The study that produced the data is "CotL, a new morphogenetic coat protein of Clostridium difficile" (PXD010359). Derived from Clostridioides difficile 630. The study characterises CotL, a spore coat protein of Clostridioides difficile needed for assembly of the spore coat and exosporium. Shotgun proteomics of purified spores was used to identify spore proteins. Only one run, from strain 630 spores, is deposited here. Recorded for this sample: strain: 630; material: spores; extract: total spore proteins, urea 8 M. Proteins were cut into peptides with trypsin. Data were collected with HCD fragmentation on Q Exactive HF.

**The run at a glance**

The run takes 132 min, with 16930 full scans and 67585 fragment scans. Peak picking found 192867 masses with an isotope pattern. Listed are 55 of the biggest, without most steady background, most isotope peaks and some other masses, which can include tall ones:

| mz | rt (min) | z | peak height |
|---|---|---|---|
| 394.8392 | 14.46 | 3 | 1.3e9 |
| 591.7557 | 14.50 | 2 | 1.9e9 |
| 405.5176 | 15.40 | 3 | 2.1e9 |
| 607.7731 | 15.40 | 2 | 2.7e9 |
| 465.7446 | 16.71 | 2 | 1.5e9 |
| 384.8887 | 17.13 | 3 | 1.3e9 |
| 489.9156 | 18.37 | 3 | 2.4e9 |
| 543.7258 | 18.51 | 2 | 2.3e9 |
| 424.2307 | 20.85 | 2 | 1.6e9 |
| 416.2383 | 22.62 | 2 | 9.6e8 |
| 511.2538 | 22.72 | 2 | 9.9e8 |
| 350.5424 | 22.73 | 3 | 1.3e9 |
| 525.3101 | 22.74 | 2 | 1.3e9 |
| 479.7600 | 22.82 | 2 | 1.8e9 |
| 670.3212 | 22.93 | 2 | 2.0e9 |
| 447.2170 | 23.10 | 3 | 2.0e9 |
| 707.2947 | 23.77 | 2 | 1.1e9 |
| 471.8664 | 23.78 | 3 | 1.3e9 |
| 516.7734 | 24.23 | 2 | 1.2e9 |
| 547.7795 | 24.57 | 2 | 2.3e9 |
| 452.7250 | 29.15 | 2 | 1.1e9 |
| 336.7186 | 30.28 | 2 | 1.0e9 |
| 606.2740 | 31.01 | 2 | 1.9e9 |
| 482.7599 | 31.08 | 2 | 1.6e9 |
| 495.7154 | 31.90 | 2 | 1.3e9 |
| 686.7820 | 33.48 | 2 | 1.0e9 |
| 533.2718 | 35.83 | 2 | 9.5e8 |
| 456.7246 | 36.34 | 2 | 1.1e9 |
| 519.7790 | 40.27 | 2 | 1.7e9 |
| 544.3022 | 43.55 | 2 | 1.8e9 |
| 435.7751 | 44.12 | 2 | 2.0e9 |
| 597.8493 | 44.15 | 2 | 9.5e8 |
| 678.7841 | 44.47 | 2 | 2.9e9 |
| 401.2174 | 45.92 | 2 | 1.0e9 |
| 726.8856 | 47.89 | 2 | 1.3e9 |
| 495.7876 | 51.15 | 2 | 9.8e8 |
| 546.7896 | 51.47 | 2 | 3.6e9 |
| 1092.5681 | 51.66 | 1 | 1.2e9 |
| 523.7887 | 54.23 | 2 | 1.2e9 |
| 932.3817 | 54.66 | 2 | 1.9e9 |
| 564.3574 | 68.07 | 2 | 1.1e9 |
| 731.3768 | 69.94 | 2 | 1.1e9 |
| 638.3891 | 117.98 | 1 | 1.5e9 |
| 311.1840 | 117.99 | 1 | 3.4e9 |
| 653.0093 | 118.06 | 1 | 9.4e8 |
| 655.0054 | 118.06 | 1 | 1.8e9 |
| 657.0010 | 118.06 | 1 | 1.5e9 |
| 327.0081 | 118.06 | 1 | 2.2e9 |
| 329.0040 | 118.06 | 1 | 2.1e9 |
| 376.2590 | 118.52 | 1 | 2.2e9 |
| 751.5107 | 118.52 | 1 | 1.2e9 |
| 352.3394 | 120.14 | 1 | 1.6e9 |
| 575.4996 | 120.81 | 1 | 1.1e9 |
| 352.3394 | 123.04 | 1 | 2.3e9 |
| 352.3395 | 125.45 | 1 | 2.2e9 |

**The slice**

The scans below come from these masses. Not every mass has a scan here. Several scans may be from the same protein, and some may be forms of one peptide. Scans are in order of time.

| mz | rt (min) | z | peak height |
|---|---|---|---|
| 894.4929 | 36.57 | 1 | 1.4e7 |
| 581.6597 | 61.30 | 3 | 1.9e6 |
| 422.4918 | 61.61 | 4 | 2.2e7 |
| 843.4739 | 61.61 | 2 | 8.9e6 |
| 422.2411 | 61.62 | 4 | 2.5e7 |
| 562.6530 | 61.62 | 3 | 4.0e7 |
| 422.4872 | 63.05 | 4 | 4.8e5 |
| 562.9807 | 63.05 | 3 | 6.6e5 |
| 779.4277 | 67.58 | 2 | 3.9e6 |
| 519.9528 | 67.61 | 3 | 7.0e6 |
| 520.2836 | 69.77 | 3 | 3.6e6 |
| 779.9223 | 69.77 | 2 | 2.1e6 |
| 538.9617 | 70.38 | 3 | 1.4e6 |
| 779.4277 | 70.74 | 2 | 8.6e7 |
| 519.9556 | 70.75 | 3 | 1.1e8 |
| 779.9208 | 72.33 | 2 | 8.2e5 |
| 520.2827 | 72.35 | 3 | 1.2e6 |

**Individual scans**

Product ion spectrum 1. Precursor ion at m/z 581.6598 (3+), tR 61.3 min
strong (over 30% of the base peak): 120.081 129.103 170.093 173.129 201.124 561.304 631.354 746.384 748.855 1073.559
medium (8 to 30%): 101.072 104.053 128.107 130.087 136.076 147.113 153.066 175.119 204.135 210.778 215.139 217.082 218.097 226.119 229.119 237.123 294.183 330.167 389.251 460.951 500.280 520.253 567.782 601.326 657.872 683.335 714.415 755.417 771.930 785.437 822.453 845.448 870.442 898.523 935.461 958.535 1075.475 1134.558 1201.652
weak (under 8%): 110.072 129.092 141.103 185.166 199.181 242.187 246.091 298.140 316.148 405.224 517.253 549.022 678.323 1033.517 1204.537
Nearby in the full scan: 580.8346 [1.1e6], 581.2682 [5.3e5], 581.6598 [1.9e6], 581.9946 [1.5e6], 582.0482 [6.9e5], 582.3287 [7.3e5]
Sequence: VTDLLKDLVDNQGK[Carbamidomethyl]K
Conf.: moderate
Alternatives: none in contention
Identified fragments:
147.113 y_1
389.251 y_3
631.354 y_5
746.384 y_6
845.448 y_7
958.535 y_8
1073.559 y_9
1201.652 y_10
601.326 y_10^2
657.872 y_11^2
714.415 y_12^2
771.930 y_13^2
822.453 y_14^2
201.124 b_2
316.148 b_3
785.437 b_7
898.523 b_8
129.103 y_1-H2O
130.087 y_1-NH3
500.280 y_4-NH3
298.140 b_3-H2O
173.129 a_2
330.167 int TDL
101.072 immonium Q

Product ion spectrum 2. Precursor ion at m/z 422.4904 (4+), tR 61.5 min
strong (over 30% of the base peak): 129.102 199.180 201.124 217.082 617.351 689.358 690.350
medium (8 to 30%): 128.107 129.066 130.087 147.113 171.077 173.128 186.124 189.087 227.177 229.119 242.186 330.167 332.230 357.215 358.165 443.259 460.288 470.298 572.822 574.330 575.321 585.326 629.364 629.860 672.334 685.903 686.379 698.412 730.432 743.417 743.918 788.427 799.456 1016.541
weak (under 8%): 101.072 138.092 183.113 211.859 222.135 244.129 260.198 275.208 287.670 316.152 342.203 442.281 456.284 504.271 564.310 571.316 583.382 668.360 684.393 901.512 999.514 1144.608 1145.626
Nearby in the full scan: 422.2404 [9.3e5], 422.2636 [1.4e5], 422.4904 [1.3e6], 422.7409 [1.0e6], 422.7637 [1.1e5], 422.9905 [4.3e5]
Sequence: VTDLLKDLVDNQGKK at M+1
Conf.: very strong
Alternatives: none in contention
Identified fragments:
147.113 y_1
275.208 y_2
332.230 y_3
460.288 y_4
574.330 y_5
287.670 y_5^2
689.358 y_6
788.427 y_7
901.512 y_8
1016.541 y_9
572.822 y_10^2
629.364 y_11^2
685.903 y_12^2
743.417 y_13^2
201.124 b_2
316.152 b_3
129.102 y_1-H2O
130.087 y_1-NH3
442.281 y_4-H2O
443.259 y_4-NH3
222.135 y_4-NH3^2
672.334 y_6-NH3
999.514 y_9-NH3
564.310 y_10-NH3^2
183.113 b_2-H2O
173.128 a_2
330.167 int TDL
342.203 int DLL
357.215 int LKD
456.284 int KDLV
470.298 int DLLK
101.072 immonium Q
629.860 y_11^2 iso1
743.918 y_13^2 iso1

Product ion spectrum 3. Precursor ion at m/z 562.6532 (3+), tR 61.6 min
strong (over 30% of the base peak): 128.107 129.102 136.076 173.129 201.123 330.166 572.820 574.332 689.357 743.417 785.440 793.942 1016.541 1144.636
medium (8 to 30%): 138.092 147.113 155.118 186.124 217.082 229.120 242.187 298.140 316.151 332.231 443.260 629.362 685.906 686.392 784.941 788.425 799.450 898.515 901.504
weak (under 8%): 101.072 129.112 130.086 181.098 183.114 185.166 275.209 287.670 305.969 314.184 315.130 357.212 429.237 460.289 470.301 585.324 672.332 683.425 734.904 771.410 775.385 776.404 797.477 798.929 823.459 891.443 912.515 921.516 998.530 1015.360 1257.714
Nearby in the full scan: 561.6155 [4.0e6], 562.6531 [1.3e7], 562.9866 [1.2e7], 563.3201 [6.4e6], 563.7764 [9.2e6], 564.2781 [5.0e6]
Sequence: VTDLLKDLVDNQGKK
Conf.: very strong
Alternatives: none in contention
Identified fragments:
147.113 y_1
275.209 y_2
332.231 y_3
460.289 y_4
574.332 y_5
287.670 y_5^2
689.357 y_6
788.425 y_7
901.504 y_8
1016.541 y_9
1144.636 y_10
572.820 y_10^2
1257.714 y_11
629.362 y_11^2
685.906 y_12^2
743.417 y_13^2
793.942 y_14^2
201.123 b_2
316.151 b_3
429.237 b_4
785.440 b_7
898.515 b_8
129.102 y_1-H2O
130.086 y_1-NH3
443.260 y_4-NH3
672.332 y_6-NH3
771.410 y_7-NH3
998.530 y_9-H2O
734.904 y_13-NH3^2
784.941 y_14-H2O^2
183.114 b_2-H2O
298.140 b_3-H2O
173.129 a_2
186.124 int GK
217.082 int TD
229.120 int DL
242.187 int LK
314.184 int QGK
330.166 int TDL
357.212 int LKD
470.301 int DLLK
101.072 immonium Q

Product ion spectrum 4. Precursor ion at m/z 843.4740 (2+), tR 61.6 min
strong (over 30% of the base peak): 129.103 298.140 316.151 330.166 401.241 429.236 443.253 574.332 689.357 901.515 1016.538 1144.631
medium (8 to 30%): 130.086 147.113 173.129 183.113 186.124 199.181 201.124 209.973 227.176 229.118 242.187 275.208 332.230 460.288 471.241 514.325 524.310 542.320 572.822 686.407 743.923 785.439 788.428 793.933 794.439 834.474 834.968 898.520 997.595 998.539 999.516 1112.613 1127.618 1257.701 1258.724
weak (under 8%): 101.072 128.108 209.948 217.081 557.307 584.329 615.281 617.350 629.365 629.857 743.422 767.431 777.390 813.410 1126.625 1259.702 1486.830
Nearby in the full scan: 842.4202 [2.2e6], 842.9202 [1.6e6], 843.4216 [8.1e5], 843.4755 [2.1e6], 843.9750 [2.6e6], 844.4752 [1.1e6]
The same neutral mass as scan 3, at another charge and at about the same time. Shared peaks include that scan's y_7, y_8, y_9, y_10, y_10^2, y_11^2, y_13^2 and y_14^2.
Sequence: VTDLLKDLVDNQGKK
Conf.: very strong
Alternatives: none in contention
Identified fragments:
147.113 y_1
275.208 y_2
332.230 y_3
460.288 y_4
574.332 y_5
689.357 y_6
788.428 y_7
901.515 y_8
1016.538 y_9
1144.631 y_10
572.822 y_10^2
629.365 y_11^2
743.422 y_13^2
793.933 y_14^2
201.124 b_2
316.151 b_3
429.236 b_4
542.320 b_5
785.439 b_7
898.520 b_8
997.595 b_9
1112.613 b_10
129.103 y_1-H2O
130.086 y_1-NH3
557.307 y_5-NH3
998.539 y_9-H2O
999.516 y_9-NH3
1126.625 y_10-H2O
1127.618 y_10-NH3
183.113 b_2-H2O
298.140 b_3-H2O
524.310 b_5-H2O
767.431 b_7-H2O
173.129 a_2
401.241 a_4
514.325 a_5
834.474 precursor-H2O^2
834.968 precursor-NH3^2
186.124 int GK
199.181 int LL-CO
217.081 int TD
227.176 int LL
229.118 int DL
242.187 int LK
330.166 int TDL
443.253 int TDLL
101.072 immonium Q
794.439 y_14^2 iso1

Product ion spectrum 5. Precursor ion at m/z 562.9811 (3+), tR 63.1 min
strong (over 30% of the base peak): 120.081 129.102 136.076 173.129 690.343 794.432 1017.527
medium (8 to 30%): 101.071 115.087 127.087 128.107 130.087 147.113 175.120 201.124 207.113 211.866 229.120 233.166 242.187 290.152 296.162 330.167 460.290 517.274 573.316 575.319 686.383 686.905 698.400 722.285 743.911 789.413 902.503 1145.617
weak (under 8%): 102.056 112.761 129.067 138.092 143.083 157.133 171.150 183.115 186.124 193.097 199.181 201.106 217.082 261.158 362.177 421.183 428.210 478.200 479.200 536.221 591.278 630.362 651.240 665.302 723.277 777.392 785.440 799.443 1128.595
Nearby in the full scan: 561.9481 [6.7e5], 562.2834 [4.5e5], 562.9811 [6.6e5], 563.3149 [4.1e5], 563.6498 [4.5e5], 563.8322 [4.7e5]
Compared with scan 3, this peptide measures about 0.98 Da heavier. The peaks in common include scan 3's b_2, b_7, y_1 and y_4. Moved by the same mass: scan 3's y_5 to 575.319, y_6 to 690.343, y_7 to 789.413, y_8 to 902.503, y_9 to 1017.527.
Sequence: VTDLLKDLVDN[Deamidated]QGKK
Conf.: very strong
Alternatives: none in contention
Identified fragments:
147.113 y_1
460.290 y_4
575.319 y_5
690.343 y_6
789.413 y_7
902.503 y_8
1017.527 y_9
1145.617 y_10
573.316 y_10^2
743.911 y_13^2
794.432 y_14^2
201.124 b_2
785.440 b_7
129.102 y_1-H2O
130.087 y_1-NH3
1128.595 y_10-NH3
183.115 b_2-H2O
173.129 a_2
330.167 int TDL
101.071 immonium Q

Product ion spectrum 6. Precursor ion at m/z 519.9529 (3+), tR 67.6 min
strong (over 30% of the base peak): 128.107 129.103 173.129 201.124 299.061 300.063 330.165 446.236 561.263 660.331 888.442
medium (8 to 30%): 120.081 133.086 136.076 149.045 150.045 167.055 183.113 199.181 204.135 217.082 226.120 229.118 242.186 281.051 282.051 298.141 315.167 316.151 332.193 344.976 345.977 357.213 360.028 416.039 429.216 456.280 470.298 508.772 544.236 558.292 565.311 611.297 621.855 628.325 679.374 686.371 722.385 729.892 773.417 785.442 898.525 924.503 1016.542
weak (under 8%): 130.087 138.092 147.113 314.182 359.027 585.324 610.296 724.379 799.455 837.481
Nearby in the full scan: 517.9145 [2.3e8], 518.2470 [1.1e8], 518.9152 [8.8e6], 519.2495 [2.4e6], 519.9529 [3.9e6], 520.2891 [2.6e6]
Compared with scan 4, this peptide measures about 128.10 Da lighter. Recurring here: that scan's b_2, b_3, b_7, b_8 and y_1. Moved by the same mass: scan 4's y_3 to 204.135 (y_2 here), y_4 to 332.193 (y_3 here), y_5 to 446.236 (y_4 here), y_6 to 561.263 (y_5 here), y_7 to 660.331 (y_6 here).
Sequence: VTDLLKDLVDNQGK
Conf.: very strong
Alternatives: none in contention
Identified fragments:
147.113 y_1
204.135 y_2
332.193 y_3
446.236 y_4
561.263 y_5
660.331 y_6
773.417 y_7
888.442 y_8
1016.542 y_9
508.772 y_9^2
565.311 y_10^2
621.855 y_11^2
679.374 y_12^2
729.892 y_13^2
201.124 b_2
316.151 b_3
785.442 b_7
898.525 b_8
129.103 y_1-H2O
130.087 y_1-NH3
314.182 y_3-H2O
315.167 y_3-NH3
544.236 y_5-NH3
183.113 b_2-H2O
298.141 b_3-H2O
173.129 a_2
217.082 int TD
229.118 int DL
242.186 int LK
330.165 int TDL
357.213 int LKD
456.280 int KDLV
470.298 int DLLK

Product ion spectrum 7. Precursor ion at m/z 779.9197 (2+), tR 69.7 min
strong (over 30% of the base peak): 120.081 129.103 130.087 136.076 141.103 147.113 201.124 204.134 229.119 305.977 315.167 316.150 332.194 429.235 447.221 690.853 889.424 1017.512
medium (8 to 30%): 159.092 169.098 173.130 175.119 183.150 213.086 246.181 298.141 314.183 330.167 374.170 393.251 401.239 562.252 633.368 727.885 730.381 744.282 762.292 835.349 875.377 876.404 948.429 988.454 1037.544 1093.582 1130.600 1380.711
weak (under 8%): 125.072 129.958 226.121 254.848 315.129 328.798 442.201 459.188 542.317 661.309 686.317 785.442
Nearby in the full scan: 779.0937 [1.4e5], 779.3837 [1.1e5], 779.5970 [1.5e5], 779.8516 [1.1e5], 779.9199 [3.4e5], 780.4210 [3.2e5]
Relative to scan 6, this peptide measures about 0.99 Da heavier. Recurring here: scan 6's b_2, b_3, b_7, y_1, y_2 and y_3. Shifted by that mass: that scan's y_4 to 447.221, y_5 to 562.252, y_6 to 661.309, y_8 to 889.424, y_9 to 1017.512.
Sequence: VTDLLKDLVDN[Deamidated]QGK
Conf.: very strong
Alternatives: none in contention
Identified fragments:
147.113 y_1
204.134 y_2
332.194 y_3
447.221 y_4
562.252 y_5
661.309 y_6
889.424 y_8
1017.512 y_9
1130.600 y_10
730.381 y_13^2
201.124 b_2
316.150 b_3
429.235 b_4
542.317 b_5
785.442 b_7
129.103 y_1-H2O
130.087 y_1-NH3
314.183 y_3-H2O
315.167 y_3-NH3
298.141 b_3-H2O
173.130 a_2
401.239 a_4
229.119 int DL
330.167 int TDL

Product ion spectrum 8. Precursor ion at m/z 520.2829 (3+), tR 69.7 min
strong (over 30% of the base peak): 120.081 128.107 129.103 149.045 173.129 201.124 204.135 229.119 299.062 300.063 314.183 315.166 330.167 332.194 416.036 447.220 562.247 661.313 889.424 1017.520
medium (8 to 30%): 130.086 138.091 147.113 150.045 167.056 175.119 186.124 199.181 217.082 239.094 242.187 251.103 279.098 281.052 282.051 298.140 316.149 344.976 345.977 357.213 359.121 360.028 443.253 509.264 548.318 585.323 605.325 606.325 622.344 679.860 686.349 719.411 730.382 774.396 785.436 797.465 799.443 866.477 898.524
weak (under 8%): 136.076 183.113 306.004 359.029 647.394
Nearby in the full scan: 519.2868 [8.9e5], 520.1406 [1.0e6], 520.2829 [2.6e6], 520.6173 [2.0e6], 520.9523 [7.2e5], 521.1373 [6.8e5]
The same neutral mass as scan 7, in a different charge state and at about the same time. Shared peaks include that scan's y_2, y_3, y_4, y_5, y_6, y_8, y_9 and y_13^2.
Sequence: VTDLLKDLVDN[Deamidated]QGK
Conf.: very strong
Alternatives: none in contention
Identified fragments:
147.113 y_1
204.135 y_2
332.194 y_3
447.220 y_4
562.247 y_5
661.313 y_6
774.396 y_7
889.424 y_8
1017.520 y_9
509.264 y_9^2
622.344 y_11^2
679.860 y_12^2
730.382 y_13^2
201.124 b_2
316.149 b_3
785.436 b_7
898.524 b_8
129.103 y_1-H2O
130.086 y_1-NH3
186.124 y_2-H2O
314.183 y_3-H2O
315.166 y_3-NH3
183.113 b_2-H2O
298.140 b_3-H2O
605.325 b_11-H2O^2
173.129 a_2
217.082 int TD
229.119 int DL
242.187 int LK
330.167 int TDL
357.213 int LKD
359.121 int DN[Deamidated]Q

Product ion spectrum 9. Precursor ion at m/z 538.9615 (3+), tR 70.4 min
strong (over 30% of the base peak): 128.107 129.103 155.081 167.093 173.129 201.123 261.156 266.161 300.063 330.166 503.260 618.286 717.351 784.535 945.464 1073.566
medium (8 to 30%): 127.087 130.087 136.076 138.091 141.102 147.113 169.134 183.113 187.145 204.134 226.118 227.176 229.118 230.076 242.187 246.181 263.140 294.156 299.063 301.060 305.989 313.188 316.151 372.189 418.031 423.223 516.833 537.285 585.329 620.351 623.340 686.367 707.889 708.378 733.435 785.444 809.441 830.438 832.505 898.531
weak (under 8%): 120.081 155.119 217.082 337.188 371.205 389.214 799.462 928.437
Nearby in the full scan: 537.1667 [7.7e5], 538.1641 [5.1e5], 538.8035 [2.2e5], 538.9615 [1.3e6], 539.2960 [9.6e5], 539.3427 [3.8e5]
Sequence: none found

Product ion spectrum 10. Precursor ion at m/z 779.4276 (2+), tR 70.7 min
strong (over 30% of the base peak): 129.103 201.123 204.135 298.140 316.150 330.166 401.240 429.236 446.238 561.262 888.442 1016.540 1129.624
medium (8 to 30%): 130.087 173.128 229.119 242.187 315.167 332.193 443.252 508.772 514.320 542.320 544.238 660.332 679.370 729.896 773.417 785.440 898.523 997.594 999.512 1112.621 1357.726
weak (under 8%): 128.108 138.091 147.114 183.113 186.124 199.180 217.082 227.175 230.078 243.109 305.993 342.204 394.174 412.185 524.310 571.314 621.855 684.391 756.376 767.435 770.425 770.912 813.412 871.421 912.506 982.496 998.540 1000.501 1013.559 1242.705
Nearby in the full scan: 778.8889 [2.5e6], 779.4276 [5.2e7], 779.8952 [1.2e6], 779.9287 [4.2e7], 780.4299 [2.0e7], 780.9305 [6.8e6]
The same neutral mass as scan 6, in a different charge state, but 3 min later. The peaks in common include scan 6's y_6, y_7, y_8, y_9, y_9^2, y_11^2, y_12^2 and y_13^2.
Sequence: VTDLLKDLVDNQGK
Conf.: very strong
Alternatives: none in contention
Identified fragments:
147.114 y_1
204.135 y_2
332.193 y_3
446.238 y_4
561.262 y_5
660.332 y_6
773.417 y_7
888.442 y_8
1016.540 y_9
508.772 y_9^2
1129.624 y_10
1242.705 y_11
621.855 y_11^2
1357.726 y_12
679.370 y_12^2
729.896 y_13^2
201.123 b_2
316.150 b_3
429.236 b_4
542.320 b_5
785.440 b_7
898.523 b_8
997.594 b_9
1112.621 b_10
129.103 y_1-H2O
130.087 y_1-NH3
186.124 y_2-H2O
315.167 y_3-NH3
544.238 y_5-NH3
871.421 y_8-NH3
999.512 y_9-NH3
183.113 b_2-H2O
298.140 b_3-H2O
524.310 b_5-H2O
767.435 b_7-H2O
173.128 a_2
401.240 a_4
770.425 precursor-H2O^2
770.912 precursor-NH3^2
199.180 int LL-CO
217.082 int TD
227.175 int LL
229.119 int DL
230.078 int DN
242.187 int LK
243.109 int NQ
330.166 int TDL
342.204 int DLL
443.252 int TDLL

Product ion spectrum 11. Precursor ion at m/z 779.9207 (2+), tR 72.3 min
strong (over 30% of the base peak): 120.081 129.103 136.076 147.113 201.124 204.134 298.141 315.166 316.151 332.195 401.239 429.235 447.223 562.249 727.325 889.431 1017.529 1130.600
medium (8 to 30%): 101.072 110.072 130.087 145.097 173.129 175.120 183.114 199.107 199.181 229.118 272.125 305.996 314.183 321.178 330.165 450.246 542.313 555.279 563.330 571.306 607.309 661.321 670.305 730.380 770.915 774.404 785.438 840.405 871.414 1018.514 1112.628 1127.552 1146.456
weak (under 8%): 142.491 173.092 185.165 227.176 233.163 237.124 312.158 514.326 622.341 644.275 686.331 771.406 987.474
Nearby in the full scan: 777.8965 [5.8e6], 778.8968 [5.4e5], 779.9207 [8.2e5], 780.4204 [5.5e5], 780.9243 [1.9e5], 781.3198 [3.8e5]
The same neutral mass as scan 8, at another charge, but 3 min later. Shared peaks include that scan's y_4, y_5, y_6, y_7, y_8, y_9, y_11^2 and y_13^2.
Sequence: VTDLLKDLVDN[Deamidated]QGK
Conf.: very strong
Alternatives: none in contention
Identified fragments:
147.113 y_1
204.134 y_2
332.195 y_3
447.223 y_4
562.249 y_5
661.321 y_6
774.404 y_7
889.431 y_8
1017.529 y_9
1130.600 y_10
622.341 y_11^2
730.380 y_13^2
201.124 b_2
316.151 b_3
429.235 b_4
542.313 b_5
785.438 b_7
1112.628 b_10
129.103 y_1-H2O
130.087 y_1-NH3
314.183 y_3-H2O
315.166 y_3-NH3
871.414 y_8-H2O
183.114 b_2-H2O
298.141 b_3-H2O
173.129 a_2
401.239 a_4
514.326 a_5
770.915 precursor-H2O^2
771.406 precursor-NH3^2
199.181 int LL-CO
227.176 int LL
229.118 int DL
312.158 int TDL-H2O
330.165 int TDL
101.072 immonium Q

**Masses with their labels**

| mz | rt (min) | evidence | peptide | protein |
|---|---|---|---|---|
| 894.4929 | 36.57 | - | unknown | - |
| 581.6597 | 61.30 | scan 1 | VTDLLKDLVDNQGK[Carbamidomethyl]K (uncertain) | Ferredoxin--NADP(+) reductase subunit alpha (Q18C55), if the peptide is right |
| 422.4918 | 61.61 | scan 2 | VTDLLKDLVDNQGKK at M+1 | Ferredoxin--NADP(+) reductase subunit alpha (Q18C55) |
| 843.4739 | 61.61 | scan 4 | VTDLLKDLVDNQGKK | Ferredoxin--NADP(+) reductase subunit alpha (Q18C55) |
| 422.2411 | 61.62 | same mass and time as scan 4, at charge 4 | VTDLLKDLVDNQGKK | Ferredoxin--NADP(+) reductase subunit alpha (Q18C55) |
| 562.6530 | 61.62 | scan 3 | VTDLLKDLVDNQGKK | Ferredoxin--NADP(+) reductase subunit alpha (Q18C55) |
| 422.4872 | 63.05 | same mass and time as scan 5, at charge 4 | VTDLLKDLVDN[Deamidated]QGKK | Ferredoxin--NADP(+) reductase subunit alpha (Q18C55) |
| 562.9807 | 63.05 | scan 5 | VTDLLKDLVDN[Deamidated]QGKK | Ferredoxin--NADP(+) reductase subunit alpha (Q18C55) |
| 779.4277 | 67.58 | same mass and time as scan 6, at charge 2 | VTDLLKDLVDNQGK | Ferredoxin--NADP(+) reductase subunit alpha (Q18C55) |
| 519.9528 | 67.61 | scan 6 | VTDLLKDLVDNQGK | Ferredoxin--NADP(+) reductase subunit alpha (Q18C55) |
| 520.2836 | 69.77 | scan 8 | VTDLLKDLVDN[Deamidated]QGK | Ferredoxin--NADP(+) reductase subunit alpha (Q18C55) |
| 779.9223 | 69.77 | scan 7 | VTDLLKDLVDN[Deamidated]QGK | Ferredoxin--NADP(+) reductase subunit alpha (Q18C55) |
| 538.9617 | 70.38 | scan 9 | unknown | - |
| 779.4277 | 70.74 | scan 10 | VTDLLKDLVDNQGK | Ferredoxin--NADP(+) reductase subunit alpha (Q18C55) |
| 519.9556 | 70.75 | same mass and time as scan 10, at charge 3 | VTDLLKDLVDNQGK | Ferredoxin--NADP(+) reductase subunit alpha (Q18C55) |
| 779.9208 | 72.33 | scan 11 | VTDLLKDLVDN[Deamidated]QGK | Ferredoxin--NADP(+) reductase subunit alpha (Q18C55) |
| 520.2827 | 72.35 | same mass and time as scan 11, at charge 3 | VTDLLKDLVDN[Deamidated]QGK | Ferredoxin--NADP(+) reductase subunit alpha (Q18C55) |

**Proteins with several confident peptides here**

- Scans 2, 3, 4, 5, 6, 7, 8, 10 and 11: 2 peptides of Ferredoxin--NADP(+) reductase subunit alpha (CD630_15360, Q18C55). These scans cover residues 175-189 of its 297 residues. Scan 1 may belong here too.